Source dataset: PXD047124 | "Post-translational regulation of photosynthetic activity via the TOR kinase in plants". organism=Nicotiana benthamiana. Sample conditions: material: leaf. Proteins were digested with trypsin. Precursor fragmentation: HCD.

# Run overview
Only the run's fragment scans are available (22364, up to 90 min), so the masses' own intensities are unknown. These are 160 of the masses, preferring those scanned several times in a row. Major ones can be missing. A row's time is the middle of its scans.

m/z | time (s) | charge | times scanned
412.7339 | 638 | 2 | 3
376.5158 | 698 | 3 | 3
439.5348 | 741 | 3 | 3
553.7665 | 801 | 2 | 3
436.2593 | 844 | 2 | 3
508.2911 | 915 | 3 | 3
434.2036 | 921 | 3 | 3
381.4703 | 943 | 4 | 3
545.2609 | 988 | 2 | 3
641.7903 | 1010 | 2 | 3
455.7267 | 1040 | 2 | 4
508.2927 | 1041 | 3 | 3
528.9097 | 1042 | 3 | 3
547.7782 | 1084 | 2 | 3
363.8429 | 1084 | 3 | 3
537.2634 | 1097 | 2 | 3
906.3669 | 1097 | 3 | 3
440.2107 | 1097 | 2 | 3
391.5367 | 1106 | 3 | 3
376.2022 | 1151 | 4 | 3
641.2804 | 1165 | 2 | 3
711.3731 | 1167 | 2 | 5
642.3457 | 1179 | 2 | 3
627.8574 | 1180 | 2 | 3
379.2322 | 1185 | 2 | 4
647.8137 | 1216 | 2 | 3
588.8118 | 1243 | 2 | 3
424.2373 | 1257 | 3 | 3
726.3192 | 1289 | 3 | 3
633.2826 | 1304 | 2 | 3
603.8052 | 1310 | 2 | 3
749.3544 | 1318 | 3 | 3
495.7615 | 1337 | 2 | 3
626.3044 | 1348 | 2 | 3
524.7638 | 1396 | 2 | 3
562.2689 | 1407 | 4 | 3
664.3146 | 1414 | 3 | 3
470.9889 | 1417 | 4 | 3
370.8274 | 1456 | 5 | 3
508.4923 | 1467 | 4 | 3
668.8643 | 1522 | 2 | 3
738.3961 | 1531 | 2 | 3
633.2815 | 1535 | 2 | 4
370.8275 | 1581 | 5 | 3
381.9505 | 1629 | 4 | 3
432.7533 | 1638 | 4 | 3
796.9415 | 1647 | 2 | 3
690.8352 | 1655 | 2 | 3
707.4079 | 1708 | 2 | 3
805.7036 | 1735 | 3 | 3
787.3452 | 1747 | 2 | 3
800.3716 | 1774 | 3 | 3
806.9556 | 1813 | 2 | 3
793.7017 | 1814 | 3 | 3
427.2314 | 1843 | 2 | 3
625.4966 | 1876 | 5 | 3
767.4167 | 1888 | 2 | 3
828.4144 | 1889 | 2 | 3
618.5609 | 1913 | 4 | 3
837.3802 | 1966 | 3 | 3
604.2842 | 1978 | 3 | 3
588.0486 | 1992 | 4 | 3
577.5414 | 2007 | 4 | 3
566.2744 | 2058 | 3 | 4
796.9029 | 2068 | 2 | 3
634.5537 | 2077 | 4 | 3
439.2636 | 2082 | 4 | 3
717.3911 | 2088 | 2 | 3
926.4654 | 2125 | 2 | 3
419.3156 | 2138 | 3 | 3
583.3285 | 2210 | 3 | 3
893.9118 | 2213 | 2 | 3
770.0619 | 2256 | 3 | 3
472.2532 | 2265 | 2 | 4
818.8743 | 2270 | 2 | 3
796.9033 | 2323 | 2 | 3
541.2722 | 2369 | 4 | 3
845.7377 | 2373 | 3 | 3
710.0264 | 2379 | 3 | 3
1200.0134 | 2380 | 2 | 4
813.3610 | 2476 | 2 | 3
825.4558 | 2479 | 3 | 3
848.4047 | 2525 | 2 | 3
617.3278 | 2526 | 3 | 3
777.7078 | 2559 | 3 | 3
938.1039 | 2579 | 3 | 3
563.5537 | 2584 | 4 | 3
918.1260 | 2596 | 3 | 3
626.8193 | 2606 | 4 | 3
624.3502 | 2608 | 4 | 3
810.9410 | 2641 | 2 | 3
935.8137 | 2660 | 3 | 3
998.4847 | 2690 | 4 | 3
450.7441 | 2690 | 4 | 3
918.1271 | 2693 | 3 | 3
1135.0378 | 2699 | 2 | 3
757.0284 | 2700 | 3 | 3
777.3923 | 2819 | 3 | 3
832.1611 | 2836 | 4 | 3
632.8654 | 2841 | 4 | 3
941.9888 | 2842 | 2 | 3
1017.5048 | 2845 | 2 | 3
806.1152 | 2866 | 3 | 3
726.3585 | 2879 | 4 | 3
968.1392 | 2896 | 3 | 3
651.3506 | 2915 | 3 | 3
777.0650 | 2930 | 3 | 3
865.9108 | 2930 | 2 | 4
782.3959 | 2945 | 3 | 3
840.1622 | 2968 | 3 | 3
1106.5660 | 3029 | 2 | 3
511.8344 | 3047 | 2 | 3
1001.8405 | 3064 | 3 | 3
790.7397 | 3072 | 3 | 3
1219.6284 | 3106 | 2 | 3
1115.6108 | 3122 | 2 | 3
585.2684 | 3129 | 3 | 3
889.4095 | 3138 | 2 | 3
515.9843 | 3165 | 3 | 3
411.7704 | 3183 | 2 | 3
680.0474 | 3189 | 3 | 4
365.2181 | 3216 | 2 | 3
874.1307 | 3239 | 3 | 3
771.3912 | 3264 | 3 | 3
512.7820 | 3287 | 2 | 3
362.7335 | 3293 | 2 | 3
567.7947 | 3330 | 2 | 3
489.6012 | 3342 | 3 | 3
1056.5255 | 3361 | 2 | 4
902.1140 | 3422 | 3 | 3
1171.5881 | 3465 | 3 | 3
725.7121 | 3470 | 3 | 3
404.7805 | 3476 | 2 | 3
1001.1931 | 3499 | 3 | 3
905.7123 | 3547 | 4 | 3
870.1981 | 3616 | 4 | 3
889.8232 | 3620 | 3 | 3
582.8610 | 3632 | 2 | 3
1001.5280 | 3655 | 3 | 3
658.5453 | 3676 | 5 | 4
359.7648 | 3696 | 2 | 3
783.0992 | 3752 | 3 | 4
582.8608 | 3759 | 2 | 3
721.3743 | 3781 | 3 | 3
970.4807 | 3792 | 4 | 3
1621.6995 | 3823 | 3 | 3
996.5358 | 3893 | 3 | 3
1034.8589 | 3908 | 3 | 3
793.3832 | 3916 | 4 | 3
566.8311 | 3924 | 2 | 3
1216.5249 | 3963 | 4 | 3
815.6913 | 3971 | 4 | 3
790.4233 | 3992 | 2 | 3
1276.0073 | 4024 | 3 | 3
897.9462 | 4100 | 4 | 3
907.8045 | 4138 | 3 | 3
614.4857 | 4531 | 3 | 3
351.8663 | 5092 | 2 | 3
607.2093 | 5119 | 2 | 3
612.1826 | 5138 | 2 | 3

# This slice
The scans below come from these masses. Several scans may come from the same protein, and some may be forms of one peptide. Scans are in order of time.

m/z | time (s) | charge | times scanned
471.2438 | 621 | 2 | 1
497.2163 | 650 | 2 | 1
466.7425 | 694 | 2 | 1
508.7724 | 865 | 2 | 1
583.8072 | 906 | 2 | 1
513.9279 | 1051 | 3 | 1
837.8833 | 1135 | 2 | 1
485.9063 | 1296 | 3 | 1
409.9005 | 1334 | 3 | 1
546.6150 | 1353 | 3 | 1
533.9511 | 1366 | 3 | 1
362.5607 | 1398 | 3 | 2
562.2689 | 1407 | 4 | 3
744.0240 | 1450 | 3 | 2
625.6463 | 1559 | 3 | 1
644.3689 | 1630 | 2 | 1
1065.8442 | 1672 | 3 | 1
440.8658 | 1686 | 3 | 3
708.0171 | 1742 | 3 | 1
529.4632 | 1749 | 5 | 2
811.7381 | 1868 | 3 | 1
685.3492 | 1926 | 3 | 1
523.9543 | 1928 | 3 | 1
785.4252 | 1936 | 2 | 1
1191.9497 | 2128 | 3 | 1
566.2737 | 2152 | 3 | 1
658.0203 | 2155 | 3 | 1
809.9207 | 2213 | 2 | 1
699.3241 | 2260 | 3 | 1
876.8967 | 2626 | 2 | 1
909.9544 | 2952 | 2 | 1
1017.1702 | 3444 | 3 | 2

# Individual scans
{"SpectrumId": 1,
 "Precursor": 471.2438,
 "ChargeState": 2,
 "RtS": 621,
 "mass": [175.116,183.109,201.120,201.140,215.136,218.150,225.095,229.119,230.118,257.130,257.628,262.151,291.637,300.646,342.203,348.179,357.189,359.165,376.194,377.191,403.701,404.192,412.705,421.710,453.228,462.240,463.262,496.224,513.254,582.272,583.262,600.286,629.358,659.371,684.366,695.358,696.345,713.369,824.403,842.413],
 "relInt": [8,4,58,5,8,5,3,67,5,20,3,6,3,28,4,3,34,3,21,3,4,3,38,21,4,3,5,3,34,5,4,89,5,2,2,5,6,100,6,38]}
Suggested sequence: VELSHNSR
Certainty: 0.99
Protein: Serine/arginine-rich splicing factor RSZ22A isoform X1 (LOC104229117, A0A1U7WZE9, Nicotiana sylvestris)
Matched peaks:
229.119	b2+
257.130	y4++
262.151	y2+
300.646	y5++
342.203	b3+
348.179	y6-H2O++
357.189	y6++
359.165	y3-NH3+
376.194	y3+
412.705	y7-H2O++
421.710	y7++
462.240	precursor-H2O++
496.224	y4-NH3+
513.254	y4+
582.272	y5-H2O+
583.262	y5-NH3+
600.286	y5+
695.358	y6-H2O+
696.345	y6-NH3+
713.369	y6+
824.403	y7-H2O+
842.413	y7+

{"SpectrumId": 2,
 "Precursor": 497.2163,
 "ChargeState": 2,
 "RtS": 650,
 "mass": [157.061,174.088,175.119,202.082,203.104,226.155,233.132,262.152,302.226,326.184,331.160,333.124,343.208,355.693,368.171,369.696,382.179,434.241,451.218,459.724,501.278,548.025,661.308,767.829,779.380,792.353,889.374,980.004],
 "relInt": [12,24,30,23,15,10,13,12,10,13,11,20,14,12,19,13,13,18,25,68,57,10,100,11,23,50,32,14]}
Suggested sequence: NSMC(+57.02)GTPAR
Certainty: 0.99
Protein: Purple acid phosphatase (LOC104225223, A0A1U7WLZ7, Nicotiana sylvestris)
Matched peaks:
174.088	a2+
175.119	y1+
202.082	b2+
326.184	y3-NH3+
331.160	y6++
333.124	b3+
343.208	y3+
501.278	y5+
661.308	y6+
792.353	y7+

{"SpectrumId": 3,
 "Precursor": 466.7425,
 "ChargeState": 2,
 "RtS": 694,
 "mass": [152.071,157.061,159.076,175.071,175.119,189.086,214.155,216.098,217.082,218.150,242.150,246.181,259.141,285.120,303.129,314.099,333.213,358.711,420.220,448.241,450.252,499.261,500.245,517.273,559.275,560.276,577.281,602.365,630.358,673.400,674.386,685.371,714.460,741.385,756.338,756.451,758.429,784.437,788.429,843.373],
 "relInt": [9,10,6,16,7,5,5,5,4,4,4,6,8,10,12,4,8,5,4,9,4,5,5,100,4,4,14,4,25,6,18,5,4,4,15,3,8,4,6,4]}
Suggested sequence: SSQLPTGSR
Certainty: 0.99
Protein: a variant or close relative of Protein SHORT ROOT IN SALT MEDIUM 1 (LOC107802770, A0AC58SDE6, Nicotiana tabacum)
Matched peaks:
157.061	b2-H2O+
159.076	internal TG
175.071	b2+
175.119	y1+
214.155	internal QL-CO
216.098	internal SQ
242.150	internal QL
259.141	y5++
285.120	b3-H2O+
303.129	b3+
420.220	y4+
499.261	y5-H2O+
500.245	y5-NH3+
517.273	y5+
630.358	y6+
741.385	y7-NH3+

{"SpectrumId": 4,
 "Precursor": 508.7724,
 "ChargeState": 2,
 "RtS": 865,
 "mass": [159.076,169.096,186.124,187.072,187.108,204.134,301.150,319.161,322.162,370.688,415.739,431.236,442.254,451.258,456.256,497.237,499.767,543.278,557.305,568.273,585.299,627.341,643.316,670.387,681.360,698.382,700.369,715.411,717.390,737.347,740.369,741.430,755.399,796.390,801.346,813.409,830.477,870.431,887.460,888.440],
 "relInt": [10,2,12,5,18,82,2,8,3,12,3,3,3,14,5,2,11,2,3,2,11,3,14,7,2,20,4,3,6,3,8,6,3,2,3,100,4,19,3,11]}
Suggested sequence: DAIREIDGK
Certainty: 0.50
Next best: DAIRELDGK (prob. 0.50)
The I/L forms fit the peaks equally well.
Protein: Serine/arginine-rich splicing factor RSZ22A isoform X1 (LOC104229117, A0A1U7WZE9, Nicotiana sylvestris)
Matched peaks (first sequence):
159.076	a2+
186.124	y2-H2O+
187.072	b2+
187.108	y2-NH3+
204.134	y2+
301.150	y3-H2O+
319.161	y3+
415.739	y7++
442.254	y8-H2O++
451.258	y8++
456.256	b4+
499.767	precursor-H2O++
543.278	y5-H2O+
557.305	a5+
568.273	b5-NH3+
585.299	b5+
670.387	a6+
681.360	b6-NH3+
698.382	b6+
717.390	y6+
796.390	b7-NH3+
813.409	b7+
830.477	y7+
870.431	b8+

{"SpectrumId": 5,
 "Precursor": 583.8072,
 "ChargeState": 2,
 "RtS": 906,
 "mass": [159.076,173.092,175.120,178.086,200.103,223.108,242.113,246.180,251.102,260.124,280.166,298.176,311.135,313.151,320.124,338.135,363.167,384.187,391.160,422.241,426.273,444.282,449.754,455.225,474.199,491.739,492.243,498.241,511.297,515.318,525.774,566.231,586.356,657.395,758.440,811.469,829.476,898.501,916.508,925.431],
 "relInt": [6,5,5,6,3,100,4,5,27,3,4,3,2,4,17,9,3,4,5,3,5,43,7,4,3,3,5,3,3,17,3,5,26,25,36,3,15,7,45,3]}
Suggested sequence: SYSATAAAPTVK
Certainty: 0.99
Protein: SH3 domain-containing protein C23A1.17-like (LOC104220000, A0A1U7VVU1, Nicotiana sylvestris)
Matched peaks:
159.076	internal SA
173.092	internal AT
223.108	a2+
242.113	internal SAT-H2O
246.180	y2+
251.102	b2+
260.124	internal SAT
280.166	internal PTV-H2O
298.176	internal PTV
320.124	b3-H2O+
338.135	b3+
391.160	b4-H2O+
426.273	y4-H2O+
444.282	y4+
449.754	y10-H2O++
515.318	y5+
586.356	y6+
657.395	y7+
758.440	y8+
811.469	y9-H2O+
829.476	y9+
898.501	y10-H2O+
916.508	y10+

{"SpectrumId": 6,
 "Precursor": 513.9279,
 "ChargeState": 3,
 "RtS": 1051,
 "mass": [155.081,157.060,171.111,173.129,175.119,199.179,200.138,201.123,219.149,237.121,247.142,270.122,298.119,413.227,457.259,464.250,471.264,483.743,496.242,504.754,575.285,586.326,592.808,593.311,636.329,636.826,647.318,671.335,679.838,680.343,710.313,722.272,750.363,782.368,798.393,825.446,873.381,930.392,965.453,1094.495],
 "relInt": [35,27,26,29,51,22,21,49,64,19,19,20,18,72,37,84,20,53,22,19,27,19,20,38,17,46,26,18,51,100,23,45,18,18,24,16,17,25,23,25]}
Suggested sequence: FVAKEGDTVEPGYK
Certainty: 0.90
Protein: dihydrolipoyllysine-residue succinyltransferase (LOC104248227, A0A1U7YF62, Nicotiana sylvestris)
Matched peaks:
219.149	a2+
247.142	b2+
464.250	y4+
575.285	y5-H2O+
647.318	y12++
965.453	y9+
1094.495	y10+

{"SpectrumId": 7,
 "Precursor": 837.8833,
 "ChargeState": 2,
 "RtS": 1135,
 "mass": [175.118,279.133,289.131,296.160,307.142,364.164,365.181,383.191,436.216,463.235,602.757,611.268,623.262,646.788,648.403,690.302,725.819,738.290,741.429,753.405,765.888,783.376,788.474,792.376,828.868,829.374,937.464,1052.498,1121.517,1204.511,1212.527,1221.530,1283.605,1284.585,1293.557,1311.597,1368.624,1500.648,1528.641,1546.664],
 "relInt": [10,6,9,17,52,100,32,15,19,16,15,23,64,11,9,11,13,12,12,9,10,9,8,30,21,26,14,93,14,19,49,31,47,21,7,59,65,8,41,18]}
Suggested sequence: (-17.03)-QIASAPRTEDC(+57.02)VGC(+57.02)K
Certainty: 0.99
Protein: Photosystem I iron-sulfur center (psaC, Q3C1Q3, Nicotiana sylvestris)
Matched peaks:
279.133	b3-NH3+
289.131	y2-H2O+
296.160	b3+
307.142	y2+
364.164	y3+
365.181	b4-H2O+
383.191	b4+
436.216	b5-H2O+
463.235	y4+
602.757	y10-NH3++
611.268	y10++
623.262	y5+
646.788	y11++
690.302	y12++
725.819	y13++
738.290	y6+
828.868	precursor-H2O++
829.374	precursor-NH3++
937.464	b9+
1052.498	b10+
1204.511	y10-NH3+
1212.527	b11+
1221.530	y10+
1283.605	a12+
1311.597	b12+
1368.624	b13+
1500.648	a14+
1528.641	b14+

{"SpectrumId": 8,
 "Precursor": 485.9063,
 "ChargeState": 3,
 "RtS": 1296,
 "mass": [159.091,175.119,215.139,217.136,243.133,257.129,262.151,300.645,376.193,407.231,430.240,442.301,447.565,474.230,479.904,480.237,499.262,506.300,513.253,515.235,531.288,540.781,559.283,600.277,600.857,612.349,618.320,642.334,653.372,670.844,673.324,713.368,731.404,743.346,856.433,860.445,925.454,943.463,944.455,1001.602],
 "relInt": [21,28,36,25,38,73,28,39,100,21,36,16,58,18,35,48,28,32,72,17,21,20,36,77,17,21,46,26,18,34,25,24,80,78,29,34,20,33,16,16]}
Relative to scan 1, this peptide measures about 514.22 Da heavier. Shared peaks include that scan's y2+, y3+, y4+, y4++, y5++ and y6+. Shifted by that mass: scan 1's b2+ to 743.346 (b6+ here), b3+ to 856.433 (b7+ here).
Suggested sequence: N(+0.98)GWRVELSHNSR
Certainty: 0.99
Protein: Serine/arginine-rich splicing factor RSZ22A isoform X1 (LOC104229117, A0A1U7WZE9, Nicotiana sylvestris)
Matched peaks:
159.091	imm. W
175.119	y1+
215.139	internal EL-CO
243.133	internal EL
257.129	y4++
262.151	y2+
300.645	y5++
376.193	y3+
447.565	y11+++
479.904	precursor-H2O+++
480.237	precursor-NH3+++
513.253	y4+
515.235	b4+
540.781	y9-NH3++
642.334	y10++
670.844	y11++
713.368	y6+
743.346	b6+
856.433	b7+
925.454	b8-H2O+
943.463	b8+

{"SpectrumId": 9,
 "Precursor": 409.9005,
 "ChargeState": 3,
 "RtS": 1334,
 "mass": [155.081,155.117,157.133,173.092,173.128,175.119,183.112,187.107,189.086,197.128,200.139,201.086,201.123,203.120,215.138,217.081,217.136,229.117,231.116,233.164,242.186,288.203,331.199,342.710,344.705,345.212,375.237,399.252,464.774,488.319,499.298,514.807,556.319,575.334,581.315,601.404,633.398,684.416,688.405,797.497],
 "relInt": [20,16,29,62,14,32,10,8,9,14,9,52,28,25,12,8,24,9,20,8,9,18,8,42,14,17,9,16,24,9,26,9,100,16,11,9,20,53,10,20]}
Suggested sequence: AEVMIKGPGLGR
Certainty: 0.99
Protein: Small ribosomal subunit protein uS11c (rps11, Q3C1M2, Nicotiana sylvestris)
Matched peaks:
155.081	internal GP
173.092	a2+
175.119	y1+
201.086	b2+
201.123	internal EV-CO
203.120	internal VM-CO
229.117	internal EV
231.116	internal VM
242.186	internal IK
342.710	y7++
399.252	y8++
464.774	y9++
499.298	y5+
556.319	y6+
684.416	y7+
797.497	y8+

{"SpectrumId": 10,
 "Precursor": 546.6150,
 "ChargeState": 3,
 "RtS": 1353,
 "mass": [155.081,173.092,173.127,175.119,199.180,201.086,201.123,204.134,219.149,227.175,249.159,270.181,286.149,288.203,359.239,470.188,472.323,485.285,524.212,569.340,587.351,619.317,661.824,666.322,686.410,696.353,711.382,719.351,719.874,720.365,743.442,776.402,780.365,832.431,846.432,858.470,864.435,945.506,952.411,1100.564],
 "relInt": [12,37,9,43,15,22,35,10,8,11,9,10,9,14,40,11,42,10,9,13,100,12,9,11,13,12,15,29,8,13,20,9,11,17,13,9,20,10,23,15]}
Suggested sequence: AELSHGANN(+0.98)GVDIAIR
Certainty: 0.99
Protein: L-ascorbate peroxidase 1, cytosolic (LOC104232845, A0A1U7XD90, Nicotiana sylvestris)
Matched peaks:
173.092	a2+
173.127	internal LS-CO
175.119	y1+
201.086	b2+
201.123	internal LS
288.203	y2+
359.239	y3+
472.323	y4+
569.340	y5-H2O+
587.351	y5+
619.317	y12++
666.322	b7+
686.410	y6+
743.442	y7+
780.365	b8+
858.470	y8+
952.411	b10+
1100.564	y11+

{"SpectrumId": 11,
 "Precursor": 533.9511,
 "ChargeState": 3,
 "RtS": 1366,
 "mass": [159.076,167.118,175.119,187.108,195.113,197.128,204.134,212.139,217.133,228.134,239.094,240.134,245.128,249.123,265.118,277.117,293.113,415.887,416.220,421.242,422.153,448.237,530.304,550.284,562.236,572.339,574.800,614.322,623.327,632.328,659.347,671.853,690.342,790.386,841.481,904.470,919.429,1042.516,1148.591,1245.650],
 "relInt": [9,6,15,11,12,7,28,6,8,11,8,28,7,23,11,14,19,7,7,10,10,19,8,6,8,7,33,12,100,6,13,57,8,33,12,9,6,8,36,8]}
Suggested sequence: GTVPPPFTLKDQDGK
Certainty: 0.99
Protein: Peroxiredoxin Q, chloroplastic (LOC104245291, A0A1U7YB58, Nicotiana sylvestris)
Matched peaks:
159.076	b2+
167.118	internal PP-CO
187.108	y2-NH3+
195.113	internal PP
197.128	internal VP
204.134	y2+
217.133	internal PF-CO
240.134	b3-H2O+
245.128	internal PF
249.123	internal FT
448.237	y12+++
574.800	y10++
614.322	y11-H2O++
623.327	y11++
671.853	y12++
690.342	y6+
904.470	y8+
1148.591	y10+
1245.650	y11+

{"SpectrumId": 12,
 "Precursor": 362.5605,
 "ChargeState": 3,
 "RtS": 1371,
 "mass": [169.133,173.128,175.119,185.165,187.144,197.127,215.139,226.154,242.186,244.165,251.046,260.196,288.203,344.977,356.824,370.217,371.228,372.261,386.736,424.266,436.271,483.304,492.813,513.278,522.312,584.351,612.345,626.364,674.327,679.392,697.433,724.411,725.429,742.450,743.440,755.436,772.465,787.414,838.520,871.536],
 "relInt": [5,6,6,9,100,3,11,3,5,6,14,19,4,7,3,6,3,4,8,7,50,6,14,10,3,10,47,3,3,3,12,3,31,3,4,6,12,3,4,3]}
Suggested sequence: TLVNRIELK
Certainty: 0.99
Protein: Green fluorescent protein (gfp, W6KDG8, Nicotiana benthamiana)
Matched peaks:
187.144	a2+
197.127	b2-H2O+
215.139	b2+
242.186	y2-H2O+
260.196	y2+
370.217	internal VNR
371.228	y3-H2O+
386.736	y6++
436.271	y7++
483.304	internal LVNR
492.813	y8++
513.278	internal NRIE
584.351	b5+
697.433	b6+
755.436	y6-NH3+
772.465	y6+
871.536	y7+

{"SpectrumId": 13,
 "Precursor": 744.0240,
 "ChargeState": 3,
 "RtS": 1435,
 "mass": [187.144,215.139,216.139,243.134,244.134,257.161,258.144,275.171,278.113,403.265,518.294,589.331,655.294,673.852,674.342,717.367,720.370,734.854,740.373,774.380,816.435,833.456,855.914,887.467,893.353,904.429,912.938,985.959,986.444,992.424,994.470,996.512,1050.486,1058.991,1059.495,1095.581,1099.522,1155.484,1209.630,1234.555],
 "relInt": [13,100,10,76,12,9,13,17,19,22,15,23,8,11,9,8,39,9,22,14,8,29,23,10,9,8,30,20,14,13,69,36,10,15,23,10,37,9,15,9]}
Suggested sequence: LEYNYNSHNVYIMADKQK
Certainty: 0.99
Protein: Green fluorescent protein (gfp, W6KDG8, Nicotiana benthamiana)
Matched peaks:
215.139	a2+
243.134	b2+
257.161	y2-H2O+
258.144	y2-NH3+
275.171	y2+
278.113	internal YN
403.265	y3+
518.294	y4+
589.331	y5+
673.852	y11++
717.367	y12++
720.370	y6+
774.380	y13++
816.435	y7-NH3+
833.456	y7+
855.914	y14++
904.429	y15-NH3++
912.938	y15++
985.959	y16-NH3++
994.470	y16++
996.512	y8+
1050.486	y17-NH3++
1058.991	y17++
1059.495	y17++ iso1
1095.581	y9+
1209.630	y10+
1234.555	b10+

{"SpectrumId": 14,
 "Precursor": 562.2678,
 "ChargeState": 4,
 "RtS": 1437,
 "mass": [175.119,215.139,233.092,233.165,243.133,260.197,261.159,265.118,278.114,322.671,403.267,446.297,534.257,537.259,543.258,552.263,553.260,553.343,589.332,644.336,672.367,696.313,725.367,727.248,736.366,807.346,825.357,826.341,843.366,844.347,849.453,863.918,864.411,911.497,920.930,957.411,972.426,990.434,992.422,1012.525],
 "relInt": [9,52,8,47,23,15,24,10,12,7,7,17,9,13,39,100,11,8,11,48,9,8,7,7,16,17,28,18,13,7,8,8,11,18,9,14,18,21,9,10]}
Compared with scan 13, this peptide measures about 15.99 Da heavier. Recurring here: scan 13's b2+, y3+ and y5+. Shifted by that mass, divided by the ion's charge: scan 13's y6+ to 736.366, y7+ to 849.453, y8+ to 1012.525, y12++ to 725.367, y14++ to 863.918.
Suggested sequence: LEYNYNSHNVYIM(+15.99)ADKQK
Certainty: 0.99
Protein: Green fluorescent protein (gfp, W6KDG8, Nicotiana benthamiana)
Matched peaks:
215.139	a2+
243.133	b2+
403.267	y3+
589.332	y5+
672.367	y6-CH4SO+
725.367	y12++
736.366	y6+
849.453	y7+
863.918	y14++
920.930	y15++
1012.525	y8+

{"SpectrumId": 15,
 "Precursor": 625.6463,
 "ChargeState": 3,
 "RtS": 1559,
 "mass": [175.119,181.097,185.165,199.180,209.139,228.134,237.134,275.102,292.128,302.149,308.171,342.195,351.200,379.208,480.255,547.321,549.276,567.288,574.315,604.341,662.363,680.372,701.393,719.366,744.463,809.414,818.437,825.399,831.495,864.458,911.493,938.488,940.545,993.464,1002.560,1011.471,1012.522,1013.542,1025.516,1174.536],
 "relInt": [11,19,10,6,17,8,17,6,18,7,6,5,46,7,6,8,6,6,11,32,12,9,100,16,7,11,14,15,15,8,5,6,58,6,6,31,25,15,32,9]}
Suggested sequence: GLHATSIESDYPGSTLAR
Certainty: 0.99
Protein: Protein SHORT ROOT IN SALT MEDIUM 1 (LOC107802770, A0AC58SDE6, Nicotiana tabacum)
Matched peaks:
175.119	y1+
308.171	b3+
342.195	y7-H2O++
351.200	y7++
379.208	b4+
480.255	b5+
547.321	y5+
549.276	b6-H2O+
567.288	b6+
604.341	y6+
662.363	b7-H2O+
680.372	b7+
701.393	y7+
809.414	b8+
864.458	y8+
993.464	b10-H2O+
1011.471	b10+
1174.536	b11+

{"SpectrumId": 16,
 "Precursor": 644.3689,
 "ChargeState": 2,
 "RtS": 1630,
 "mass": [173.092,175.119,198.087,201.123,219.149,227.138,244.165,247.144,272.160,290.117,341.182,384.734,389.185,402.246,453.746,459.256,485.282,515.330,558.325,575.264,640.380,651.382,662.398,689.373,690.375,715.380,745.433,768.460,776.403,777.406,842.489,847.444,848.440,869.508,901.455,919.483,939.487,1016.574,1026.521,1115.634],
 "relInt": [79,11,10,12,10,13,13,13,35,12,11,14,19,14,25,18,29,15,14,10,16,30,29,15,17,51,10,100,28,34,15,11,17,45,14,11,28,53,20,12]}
Suggested sequence: TAVFTPLVTNPK
Certainty: 0.99
Protein: Protein ASPARTIC PROTEASE IN GUARD CELL 2-like (LOC104225501, A0A1U7WAF0, Nicotiana sylvestris)
Matched peaks:
173.092	b2+
201.123	internal VT
219.149	internal VF-CO
227.138	y2-NH3+
244.165	y2+
247.144	internal VF
272.160	b3+
341.182	y3-NH3+
384.734	y7++
459.256	y4+
558.325	y5+
768.460	y7+
869.508	y8+
1016.574	y9+
1115.634	y10+

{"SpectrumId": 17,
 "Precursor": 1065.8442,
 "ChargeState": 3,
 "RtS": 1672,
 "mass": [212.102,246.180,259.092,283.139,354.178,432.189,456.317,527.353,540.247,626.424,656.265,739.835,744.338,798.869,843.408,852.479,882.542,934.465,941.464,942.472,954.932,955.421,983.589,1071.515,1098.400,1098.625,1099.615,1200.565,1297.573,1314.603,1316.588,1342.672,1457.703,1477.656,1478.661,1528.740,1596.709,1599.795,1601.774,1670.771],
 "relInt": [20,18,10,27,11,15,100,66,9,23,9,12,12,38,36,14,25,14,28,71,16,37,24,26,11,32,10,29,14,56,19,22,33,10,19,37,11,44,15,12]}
Suggested sequence: KEVEEEVVEENPNAAADDEDTGAQVAPIVK
Certainty: 0.99
Protein: Ran binding protein RanBP1-1b (NbRanBP1-1b, A0A387K491, Nicotiana benthamiana)
Matched peaks:
212.102	internal NP
246.180	y2+
259.092	internal EE
283.139	internal PNA
354.178	internal PNAA
456.317	y4+
527.353	y5+
626.424	y6+
744.338	b6+
798.869	b14++
843.408	b7+
882.542	y9+
941.464	y19++
942.472	b8+
983.589	y10+
1071.515	b9+
1098.625	y11+
1200.565	b10+
1297.573	b11-NH3+
1314.603	b11+
1342.672	y13+
1457.703	y14+
1528.740	y15+
1596.709	b14+
1599.795	y16+

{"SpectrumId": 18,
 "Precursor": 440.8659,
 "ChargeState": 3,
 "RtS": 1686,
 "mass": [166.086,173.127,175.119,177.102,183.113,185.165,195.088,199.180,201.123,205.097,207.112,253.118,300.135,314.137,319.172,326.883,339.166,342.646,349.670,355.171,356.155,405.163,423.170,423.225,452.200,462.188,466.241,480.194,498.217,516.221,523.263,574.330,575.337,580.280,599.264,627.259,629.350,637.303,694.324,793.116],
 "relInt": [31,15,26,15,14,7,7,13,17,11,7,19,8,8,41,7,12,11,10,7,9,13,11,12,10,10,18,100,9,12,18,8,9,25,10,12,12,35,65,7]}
Suggested sequence: HGGGGGGFGGGGFGSR
Certainty: 0.99
Protein: Keratin, type II cytoskeletal 2 epidermal (KRT2, P35908, Homo sapiens) (or a close relative), a common contaminant
Matched peaks:
175.119	y1+
177.102	internal GF-CO
195.088	b2+
205.097	internal GF
314.137	b8++
319.172	y3+
342.646	b9++
405.163	b6-H2O+
423.170	b6+
452.200	a7+
462.188	b7-H2O+
466.241	y4+
480.194	b7+
498.217	y12-NH3++
523.263	y5+
580.280	y6+
599.264	a8+
627.259	b8+
637.303	y7+
694.324	y8+

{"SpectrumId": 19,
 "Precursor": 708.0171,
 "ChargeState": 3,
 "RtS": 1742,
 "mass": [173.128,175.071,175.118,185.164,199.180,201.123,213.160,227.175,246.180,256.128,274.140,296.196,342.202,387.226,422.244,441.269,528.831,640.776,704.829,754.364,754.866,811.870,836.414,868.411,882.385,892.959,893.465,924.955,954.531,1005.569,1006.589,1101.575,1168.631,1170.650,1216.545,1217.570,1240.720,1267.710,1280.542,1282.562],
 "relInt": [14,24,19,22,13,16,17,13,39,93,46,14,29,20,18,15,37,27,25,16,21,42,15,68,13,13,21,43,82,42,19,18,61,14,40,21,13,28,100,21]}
Suggested sequence: SSVLLDVKPWDDETDM(+15.99)KK
Certainty: 0.95
Next best: SSVILDVKPWDDETDM(+15.99)KK (prob. 0.05)
The I/L forms fit the peaks equally well.
Protein: Elongation factor 1-delta 1-like isoform X1 (LOC104238113, A0A1U7XW19, Nicotiana sylvestris)
Matched peaks (first sequence):
175.071	b2+
185.164	internal VL-CO
199.180	internal LL-CO
213.160	internal VL
227.175	internal LL
256.128	b3-H2O+
274.140	b3+
342.202	internal LLD
387.226	b4+
422.244	y3+
441.269	internal VLLD
640.776	y10++
704.829	y11++
754.364	y12++
754.866	y12++ iso1
811.870	y13++
836.414	y14-CH4SO++
868.411	y14++
882.385	y7+
892.959	y15-CH4SO++
893.465	y15-CH4SO++ iso1
924.955	y15++
1216.545	y10-CH4SO+
1280.542	y10+

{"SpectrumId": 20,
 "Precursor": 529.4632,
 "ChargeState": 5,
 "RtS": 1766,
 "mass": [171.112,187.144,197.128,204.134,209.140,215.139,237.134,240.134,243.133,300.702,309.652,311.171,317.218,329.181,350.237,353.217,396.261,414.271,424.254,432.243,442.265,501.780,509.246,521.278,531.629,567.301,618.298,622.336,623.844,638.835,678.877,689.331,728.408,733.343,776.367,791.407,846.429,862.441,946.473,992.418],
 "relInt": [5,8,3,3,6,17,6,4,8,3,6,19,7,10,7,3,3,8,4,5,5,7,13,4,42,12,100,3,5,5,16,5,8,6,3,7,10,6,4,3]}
Suggested sequence: LEYNYNSHNVYIMADKQKN(+0.98)GIK
Certainty: 0.85
Protein: Green fluorescent protein (gfp, W6KDG8, Nicotiana benthamiana)
Matched peaks:
215.139	a2+
243.133	b2+
317.218	y3+
432.243	y4+
501.780	y9++
567.301	y10++
623.844	y11++
776.367	b19+++

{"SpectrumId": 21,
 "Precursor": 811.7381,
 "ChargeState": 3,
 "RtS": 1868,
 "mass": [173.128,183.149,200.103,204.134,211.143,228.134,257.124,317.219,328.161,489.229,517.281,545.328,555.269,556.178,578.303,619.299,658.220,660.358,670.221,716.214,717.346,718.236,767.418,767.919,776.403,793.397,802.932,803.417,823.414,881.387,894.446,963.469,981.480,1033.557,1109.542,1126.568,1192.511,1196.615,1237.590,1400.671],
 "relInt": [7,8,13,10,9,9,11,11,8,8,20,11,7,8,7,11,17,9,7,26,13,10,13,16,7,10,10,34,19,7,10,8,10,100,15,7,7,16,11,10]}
Suggested sequence: none found

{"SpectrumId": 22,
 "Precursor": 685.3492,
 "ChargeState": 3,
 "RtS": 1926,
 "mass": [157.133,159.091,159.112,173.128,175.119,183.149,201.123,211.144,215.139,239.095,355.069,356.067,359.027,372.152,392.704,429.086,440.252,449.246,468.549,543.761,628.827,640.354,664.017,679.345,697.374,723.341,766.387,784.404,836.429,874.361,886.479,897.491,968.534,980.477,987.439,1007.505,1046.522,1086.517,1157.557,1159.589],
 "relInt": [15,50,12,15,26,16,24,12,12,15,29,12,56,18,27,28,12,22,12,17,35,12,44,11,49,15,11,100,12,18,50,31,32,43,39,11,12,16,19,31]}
Suggested sequence: (-17.03)-QM(+15.99)GLSDKDIVALSGGHTLGR
Certainty: 0.90
Protein: L-ascorbate peroxidase 1, cytosolic (LOC104232845, A0A1U7XD90, Nicotiana sylvestris)
Matched peaks:
173.128	internal LS-CO
175.119	y1+
201.123	internal LS
215.139	internal TL
392.704	y8++
449.246	y9++
543.761	b10++
640.354	y6+
664.017	precursor-CH4SO+++
679.345	b13++
697.374	y7+
766.387	y8-H2O+
784.404	y8+
874.361	b8+
897.491	y9+
968.534	y10+
987.439	b9+
1086.517	b10+
1157.557	b11+

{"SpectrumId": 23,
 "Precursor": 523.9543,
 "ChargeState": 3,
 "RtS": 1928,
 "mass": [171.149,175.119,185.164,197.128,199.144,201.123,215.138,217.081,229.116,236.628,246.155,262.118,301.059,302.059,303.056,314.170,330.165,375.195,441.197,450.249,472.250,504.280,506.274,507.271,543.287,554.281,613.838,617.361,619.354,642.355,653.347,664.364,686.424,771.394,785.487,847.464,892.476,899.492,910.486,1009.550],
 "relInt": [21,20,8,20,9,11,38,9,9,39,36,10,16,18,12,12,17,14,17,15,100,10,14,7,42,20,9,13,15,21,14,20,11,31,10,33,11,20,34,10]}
Suggested sequence: ELTDLVKEVAPEAR
Certainty: 0.99
Protein: Histone deacetylase complex subunit SAP18 (LOC107826252, A0A1S4D5K1, Nicotiana tabacum)
Matched peaks:
175.119	y1+
201.123	internal DL-CO
215.138	a2+
217.081	internal TD
229.116	internal DL
236.628	y4++
246.155	y2+
330.165	internal LTD
375.195	y3+
441.197	b4-H2O+
450.249	y8++
472.250	y4+
543.287	y5+
554.281	b5-H2O+
613.838	y11++
642.355	y6+
653.347	b6-H2O+
664.364	y12++
771.394	y7+
899.492	y8+
910.486	b8-H2O+
1009.550	b9-H2O+

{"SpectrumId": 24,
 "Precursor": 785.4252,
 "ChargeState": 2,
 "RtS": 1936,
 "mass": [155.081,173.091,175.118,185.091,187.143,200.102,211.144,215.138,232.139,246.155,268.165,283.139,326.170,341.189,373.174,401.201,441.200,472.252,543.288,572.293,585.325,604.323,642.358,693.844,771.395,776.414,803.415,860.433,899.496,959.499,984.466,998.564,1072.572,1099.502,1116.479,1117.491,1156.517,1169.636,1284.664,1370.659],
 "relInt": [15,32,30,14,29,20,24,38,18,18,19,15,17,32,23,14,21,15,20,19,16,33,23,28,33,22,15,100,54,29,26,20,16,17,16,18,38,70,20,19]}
The same neutral mass as scan 23, in a different charge state and at about the same time. The peaks in common include scan 23's y1+, y2+, y4+, y5+, y6+, y7+ and y8+.
Suggested sequence: ELTDLVKEVAPEAR
Certainty: 0.99
Protein: Histone deacetylase complex subunit SAP18 (LOC107826252, A0A1S4D5K1, Nicotiana tabacum)
Matched peaks:
175.118	y1+
215.138	a2+
246.155	y2+
268.165	internal VAP
326.170	b3-H2O+
441.200	b4-H2O+
472.252	y4+
543.288	y5+
572.293	b5+
642.358	y6+
771.395	y7+
899.496	y8+
998.564	y9+

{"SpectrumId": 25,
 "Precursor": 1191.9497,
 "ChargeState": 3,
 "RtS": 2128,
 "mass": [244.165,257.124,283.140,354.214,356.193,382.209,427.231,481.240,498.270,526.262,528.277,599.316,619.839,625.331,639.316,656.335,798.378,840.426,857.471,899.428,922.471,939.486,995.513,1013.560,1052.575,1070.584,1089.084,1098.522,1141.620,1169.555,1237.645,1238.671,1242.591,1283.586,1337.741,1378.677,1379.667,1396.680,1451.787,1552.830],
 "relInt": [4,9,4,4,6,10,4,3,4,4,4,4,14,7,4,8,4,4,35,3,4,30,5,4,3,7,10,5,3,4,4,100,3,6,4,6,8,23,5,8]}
Suggested sequence: NAAVAAAN(+0.98)GGANAANFPSVGANVTNVPAGGVPSGAIPTPK picked at isotope +1
Certainty: 0.40
Next best: NAAVAAANGGANAANFPSVGANVTNVPAGGVPSGAIPTPK picked at isotope +2 (prob. 0.15)
The extra dalton could be deamidation or an isotope peak.
Protein: SH3 domain-containing protein C23A1.17-like (LOC104220000, A0A1U7VVU1, Nicotiana sylvestris), if the peptide is right
Matched peaks (first sequence):
244.165	y2+
257.124	b3+
356.193	b4+
427.231	b5+
481.240	b6-NH3+
498.270	b6+
798.378	b10+

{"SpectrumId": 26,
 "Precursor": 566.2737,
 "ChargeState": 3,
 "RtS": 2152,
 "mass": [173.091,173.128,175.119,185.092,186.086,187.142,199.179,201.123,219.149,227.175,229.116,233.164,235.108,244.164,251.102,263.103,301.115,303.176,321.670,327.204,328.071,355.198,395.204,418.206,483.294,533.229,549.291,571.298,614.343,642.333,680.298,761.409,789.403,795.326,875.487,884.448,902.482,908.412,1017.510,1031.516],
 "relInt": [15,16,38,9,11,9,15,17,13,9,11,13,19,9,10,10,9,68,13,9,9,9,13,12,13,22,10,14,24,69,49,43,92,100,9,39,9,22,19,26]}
Suggested sequence: RPPGYAFIDFDDQR
Certainty: 0.99
Protein: Serine/arginine-rich splicing factor RSZ22A isoform X1 (LOC104229117, A0A1U7WZE9, Nicotiana sylvestris)
Matched peaks:
175.119	y1+
201.123	internal ID-CO
229.116	internal ID
235.108	internal YA
263.103	internal DF
303.176	y2+
321.670	b6++
395.204	b7++
418.206	y3+
533.229	y4+
571.298	b5+
614.343	a6+
642.333	b6+
680.298	y5+
761.409	a7+
789.403	b7+
795.326	y6+
902.482	b8+
908.412	y7+
1017.510	b9+

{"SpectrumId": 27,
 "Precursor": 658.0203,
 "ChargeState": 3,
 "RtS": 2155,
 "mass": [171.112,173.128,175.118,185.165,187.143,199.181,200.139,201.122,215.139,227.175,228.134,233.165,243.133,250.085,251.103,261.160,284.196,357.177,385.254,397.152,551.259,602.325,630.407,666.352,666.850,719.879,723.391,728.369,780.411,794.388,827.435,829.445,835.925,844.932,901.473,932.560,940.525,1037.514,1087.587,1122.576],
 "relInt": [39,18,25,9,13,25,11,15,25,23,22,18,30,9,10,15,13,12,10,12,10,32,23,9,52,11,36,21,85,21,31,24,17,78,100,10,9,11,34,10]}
Suggested sequence: AVIENLEAYELEGRPLR
Certainty: 0.50
Next best: AVLENLEAYELEGRPLR (prob. 0.50)
The I/L forms fit the peaks equally well.
Protein: 28 kDa ribonucleoprotein, chloroplastic (LOC104221293, A0A1U7W8P9, Nicotiana sylvestris)
Matched peaks (first sequence):
171.112	b2+
175.118	y1+
200.139	internal NL-CO
215.139	internal IE-CO
228.134	internal NL
243.133	internal IE
284.196	b3+
357.177	internal IEN
385.254	y3+
602.325	y10++
666.850	y11++
723.391	y12++
780.411	y13++
835.925	y14-H2O++
844.932	y14++
901.473	y15++

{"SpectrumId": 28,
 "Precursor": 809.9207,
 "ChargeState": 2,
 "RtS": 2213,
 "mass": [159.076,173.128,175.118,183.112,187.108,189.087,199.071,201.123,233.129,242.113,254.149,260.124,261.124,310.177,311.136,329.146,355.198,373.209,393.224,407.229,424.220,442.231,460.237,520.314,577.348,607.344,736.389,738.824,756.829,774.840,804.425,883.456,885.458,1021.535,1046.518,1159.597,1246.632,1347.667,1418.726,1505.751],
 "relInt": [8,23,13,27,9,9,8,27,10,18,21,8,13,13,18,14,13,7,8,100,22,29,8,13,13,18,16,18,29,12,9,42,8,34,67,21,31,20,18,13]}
Suggested sequence: ISATSIYFESLPYK
Certainty: 0.99
Protein: Serine hydroxymethyltransferase (LOC107800464, A0A1S4ARC4, Nicotiana tabacum)
Matched peaks:
159.076	internal SA
173.128	a2+
183.112	b2-H2O+
189.087	internal TS
201.123	b2+
233.129	internal PY-CO
242.113	internal SAT-H2O
254.149	b3-H2O+
260.124	internal SAT
261.124	internal PY
310.177	y2+
311.136	internal YF
355.198	b4-H2O+
373.209	b4+
407.229	y3+
424.220	internal IYF
442.231	y7++
460.237	b5+
520.314	y4+
607.344	y5+
736.389	b7+
883.456	b8+
1046.518	y8+
1159.597	y9+
1246.632	y10+
1347.667	y11+
1418.726	y12+
1505.751	y13+

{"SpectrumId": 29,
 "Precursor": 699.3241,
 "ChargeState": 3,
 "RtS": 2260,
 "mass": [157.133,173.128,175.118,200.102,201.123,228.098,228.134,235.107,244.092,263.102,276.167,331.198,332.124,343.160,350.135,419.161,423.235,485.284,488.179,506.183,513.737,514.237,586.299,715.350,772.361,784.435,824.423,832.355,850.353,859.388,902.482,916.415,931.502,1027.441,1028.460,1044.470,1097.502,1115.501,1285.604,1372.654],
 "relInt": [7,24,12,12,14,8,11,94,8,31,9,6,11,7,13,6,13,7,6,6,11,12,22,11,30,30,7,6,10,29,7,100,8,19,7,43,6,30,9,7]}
Suggested sequence: DFSSSVTSGLAQGSGEYFTR
Certainty: 0.99
Protein: Protein ASPARTIC PROTEASE IN GUARD CELL 2-like (LOC104225501, A0A1U7WAF0, Nicotiana sylvestris)
Matched peaks:
173.128	internal VT-CO
175.118	y1+
200.102	internal AQ
201.123	internal VT
235.107	a2+
263.102	b2+
276.167	y2+
332.124	b3-H2O+
350.135	b3+
419.161	b4-H2O+
423.235	y3+
506.183	b5-H2O+
513.737	y9-H2O++
514.237	y9-H2O++ iso1
586.299	y4+
715.350	y5+
772.361	y6+
850.353	b9-H2O+
859.388	y7+
916.415	y8+
1027.441	y9-NH3+
1044.470	y9+
1097.502	y10-H2O+
1115.501	y10+
1285.604	y12+
1372.654	y13+

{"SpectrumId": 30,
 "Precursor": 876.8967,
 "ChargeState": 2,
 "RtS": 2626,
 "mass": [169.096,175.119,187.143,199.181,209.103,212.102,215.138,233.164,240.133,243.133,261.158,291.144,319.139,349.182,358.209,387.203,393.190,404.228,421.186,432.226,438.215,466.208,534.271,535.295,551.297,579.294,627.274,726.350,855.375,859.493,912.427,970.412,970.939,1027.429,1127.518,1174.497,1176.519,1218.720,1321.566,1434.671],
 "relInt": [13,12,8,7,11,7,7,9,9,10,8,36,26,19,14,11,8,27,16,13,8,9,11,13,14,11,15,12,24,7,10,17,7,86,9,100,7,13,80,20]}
Suggested sequence: GGGFLFFGDEVYDSSR
Certainty: 0.99
Protein: Aspartic proteinase Asp1 (LOC104218158, A0A1U7VPJ7, Nicotiana sylvestris)
Matched peaks:
175.119	y1+
233.164	internal FL-CO
261.158	internal FL
291.144	a4+
319.139	b4+
349.182	y3+
404.228	a5+
432.226	b5+
551.297	a6+
579.294	b6+
627.274	y5+
726.350	b7+
855.375	y7+
970.412	y8+
1027.429	y9+
1174.497	y10+
1321.566	y11+
1434.671	y12+

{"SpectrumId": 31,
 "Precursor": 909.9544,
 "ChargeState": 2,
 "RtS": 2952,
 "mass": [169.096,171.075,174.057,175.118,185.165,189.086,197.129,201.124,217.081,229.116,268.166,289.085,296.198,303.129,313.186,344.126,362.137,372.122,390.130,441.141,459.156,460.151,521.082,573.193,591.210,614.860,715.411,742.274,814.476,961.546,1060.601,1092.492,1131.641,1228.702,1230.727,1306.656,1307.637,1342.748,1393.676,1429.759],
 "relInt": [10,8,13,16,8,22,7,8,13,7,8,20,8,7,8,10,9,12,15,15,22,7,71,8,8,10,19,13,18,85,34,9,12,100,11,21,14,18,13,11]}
Suggested sequence: (+42.01)-MDTSNPAVFVNAELLR
Certainty: 0.99
Protein: Replication protein A 14 kDa subunit B (LOC107781065, A0A1S3YZA4, Nicotiana tabacum)
Matched peaks:
169.096	internal PA
171.075	internal TS-H2O
174.057	b1+
175.118	y1+
189.086	internal TS
217.081	internal DT
268.166	internal PAV
289.085	b2+
303.129	internal TSN
362.137	a3+
372.122	b3-H2O+
390.130	b3+
459.156	b4-H2O+
573.193	b5-H2O+
591.210	b5+
614.860	y11++
715.411	y6+
742.274	b7-NH3+
814.476	y7+
961.546	y8+
1060.601	y9+
1131.641	y10+
1228.702	y11+
1342.748	y12+
1429.759	y13+

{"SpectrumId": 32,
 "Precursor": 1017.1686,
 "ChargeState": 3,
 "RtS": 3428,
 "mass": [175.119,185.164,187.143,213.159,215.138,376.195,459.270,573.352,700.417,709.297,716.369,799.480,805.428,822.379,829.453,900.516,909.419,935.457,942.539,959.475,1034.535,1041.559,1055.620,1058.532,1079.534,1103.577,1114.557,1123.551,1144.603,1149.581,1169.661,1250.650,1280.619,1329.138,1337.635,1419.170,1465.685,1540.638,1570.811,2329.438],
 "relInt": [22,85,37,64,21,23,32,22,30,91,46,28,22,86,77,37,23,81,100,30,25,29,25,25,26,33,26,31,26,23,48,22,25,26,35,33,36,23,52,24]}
Suggested sequence: VLYDAEISQIHQ(+0.98)SVTDTNVILSMDNSR
Certainty: 0.40
Next best: VLYDAEISQ(+0.98)IHQSVTDTNVILSMDNSR (prob. 0.30)
The site of the modification is ambiguous.
Protein: Keratin, type II cytoskeletal 2 epidermal (KRT2, P35908, Homo sapiens) (or a close relative), a common contaminant, if the peptide is right
Matched peaks (first sequence):
175.119	y1+
185.164	a2+
213.159	b2+
376.195	y3+
709.297	y6+
822.379	y7+
935.457	y8+
1034.535	y9+
1114.557	b20++
1123.551	y20++
1329.138	b24-NH3++
1337.635	b24++
1419.170	y25++
1465.685	y13+

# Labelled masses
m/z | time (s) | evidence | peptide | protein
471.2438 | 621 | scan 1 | VELSHNSR | Serine/arginine-rich splicing factor RSZ22A isoform X1 (A0A1U7WZE9)
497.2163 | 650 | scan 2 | NSMC(+57.02)GTPAR | Purple acid phosphatase (A0A1U7WLZ7)
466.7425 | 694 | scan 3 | SSQLPTGSR | a variant or close relative of Protein SHORT ROOT IN SALT MEDIUM 1 (A0AC58SDE6)
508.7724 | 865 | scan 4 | DAIREIDGK (I or L uncertain) | Serine/arginine-rich splicing factor RSZ22A isoform X1 (A0A1U7WZE9)
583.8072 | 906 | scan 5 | SYSATAAAPTVK | SH3 domain-containing protein C23A1.17-like (A0A1U7VVU1)
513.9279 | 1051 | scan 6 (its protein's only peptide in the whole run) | FVAKEGDTVEPGYK | dihydrolipoyllysine-residue succinyltransferase (A0A1U7YF62) (rests on one peptide)
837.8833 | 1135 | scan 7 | (-17.03)-QIASAPRTEDC(+57.02)VGC(+57.02)K | psaC
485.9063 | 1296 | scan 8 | N(+0.98)GWRVELSHNSR | Serine/arginine-rich splicing factor RSZ22A isoform X1 (A0A1U7WZE9)
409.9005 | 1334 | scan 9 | AEVMIKGPGLGR | rps11
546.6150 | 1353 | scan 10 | AELSHGANN(+0.98)GVDIAIR | L-ascorbate peroxidase 1, cytosolic (A0A1U7XD90)
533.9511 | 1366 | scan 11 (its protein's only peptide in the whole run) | GTVPPPFTLKDQDGK | Peroxiredoxin Q, chloroplastic (A0A1U7YB58) (rests on one peptide)
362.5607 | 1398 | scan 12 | TLVNRIELK | gfp
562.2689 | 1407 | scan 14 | LEYNYNSHNVYIM(+15.99)ADKQK | gfp
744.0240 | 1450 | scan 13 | LEYNYNSHNVYIMADKQK | gfp
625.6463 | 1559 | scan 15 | GLHATSIESDYPGSTLAR | Protein SHORT ROOT IN SALT MEDIUM 1 (A0AC58SDE6)
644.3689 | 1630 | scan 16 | TAVFTPLVTNPK | Protein ASPARTIC PROTEASE IN GUARD CELL 2-like (A0A1U7WAF0)
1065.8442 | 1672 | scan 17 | KEVEEEVVEENPNAAADDEDTGAQVAPIVK | NbRanBP1-1b
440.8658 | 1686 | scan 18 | HGGGGGGFGGGGFGSR | KRT2 of Homo sapiens (or a close relative), a contaminant
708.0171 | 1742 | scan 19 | SSVLLDVKPWDDETDM(+15.99)KK | Elongation factor 1-delta 1-like isoform X1 (A0A1U7XW19)
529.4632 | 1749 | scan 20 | LEYNYNSHNVYIMADKQKN(+0.98)GIK | gfp
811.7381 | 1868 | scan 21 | no label | -
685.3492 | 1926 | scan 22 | (-17.03)-QM(+15.99)GLSDKDIVALSGGHTLGR | L-ascorbate peroxidase 1, cytosolic (A0A1U7XD90)
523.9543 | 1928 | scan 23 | ELTDLVKEVAPEAR | Histone deacetylase complex subunit SAP18 (A0A1S4D5K1)
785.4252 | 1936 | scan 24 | ELTDLVKEVAPEAR | Histone deacetylase complex subunit SAP18 (A0A1S4D5K1)
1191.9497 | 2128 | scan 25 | NAAVAAAN(+0.98)GGANAANFPSVGANVTNVPAGGVPSGAIPTPK picked at isotope +1 (only a guess) | SH3 domain-containing protein C23A1.17-like (A0A1U7VVU1), if the peptide is right
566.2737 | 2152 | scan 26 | RPPGYAFIDFDDQR | Serine/arginine-rich splicing factor RSZ22A isoform X1 (A0A1U7WZE9)
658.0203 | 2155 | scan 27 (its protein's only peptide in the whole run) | AVIENLEAYELEGRPLR (I or L uncertain) | 28 kDa ribonucleoprotein, chloroplastic (A0A1U7W8P9) (rests on one peptide)
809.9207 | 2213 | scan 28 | ISATSIYFESLPYK | Serine hydroxymethyltransferase (A0A1S4ARC4)
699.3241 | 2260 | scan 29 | DFSSSVTSGLAQGSGEYFTR | Protein ASPARTIC PROTEASE IN GUARD CELL 2-like (A0A1U7WAF0)
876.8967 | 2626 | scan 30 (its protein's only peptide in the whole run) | GGGFLFFGDEVYDSSR | Aspartic proteinase Asp1 (A0A1U7VPJ7) (rests on one peptide)
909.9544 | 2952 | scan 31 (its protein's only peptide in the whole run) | (+42.01)-MDTSNPAVFVNAELLR | Replication protein A 14 kDa subunit B (A0A1S3YZA4) (rests on one peptide)
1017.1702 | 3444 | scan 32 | VLYDAEISQIHQ(+0.98)SVTDTNVILSMDNSR (only a guess) | KRT2 of Homo sapiens (or a close relative), a contaminant, if the peptide is right

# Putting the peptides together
- Scans 1, 4, 8 and 26: 4 peptides of Serine/arginine-rich splicing factor RSZ22A isoform X1 (LOC104229117, A0A1U7WZE9, Nicotiana sylvestris). These scans cover residues 51-64 and 68-88 of its 198 residues.
- Scans 3 and 15: 2 peptides of Protein SHORT ROOT IN SALT MEDIUM 1 (LOC107802770, A0AC58SDE6, Nicotiana tabacum) or of its close relatives.
- Scans 10 and 22: 2 peptides of L-ascorbate peroxidase 1, cytosolic (LOC104232845, A0A1U7XD90, Nicotiana sylvestris). These scans cover residues 64-79 and 148-167 of its 250 residues.
- Scans 12, 13, 14 and 20: 3 peptides of Green fluorescent protein (gfp, W6KDG8, Nicotiana benthamiana). These scans cover residues 118-126 and 141-162 of its 238 residues.
- Scans 16 and 29: 2 peptides of Protein ASPARTIC PROTEASE IN GUARD CELL 2-like (LOC104225501, A0A1U7WAF0, Nicotiana sylvestris). These scans cover residues 134-153 and 320-331 of its 491 residues.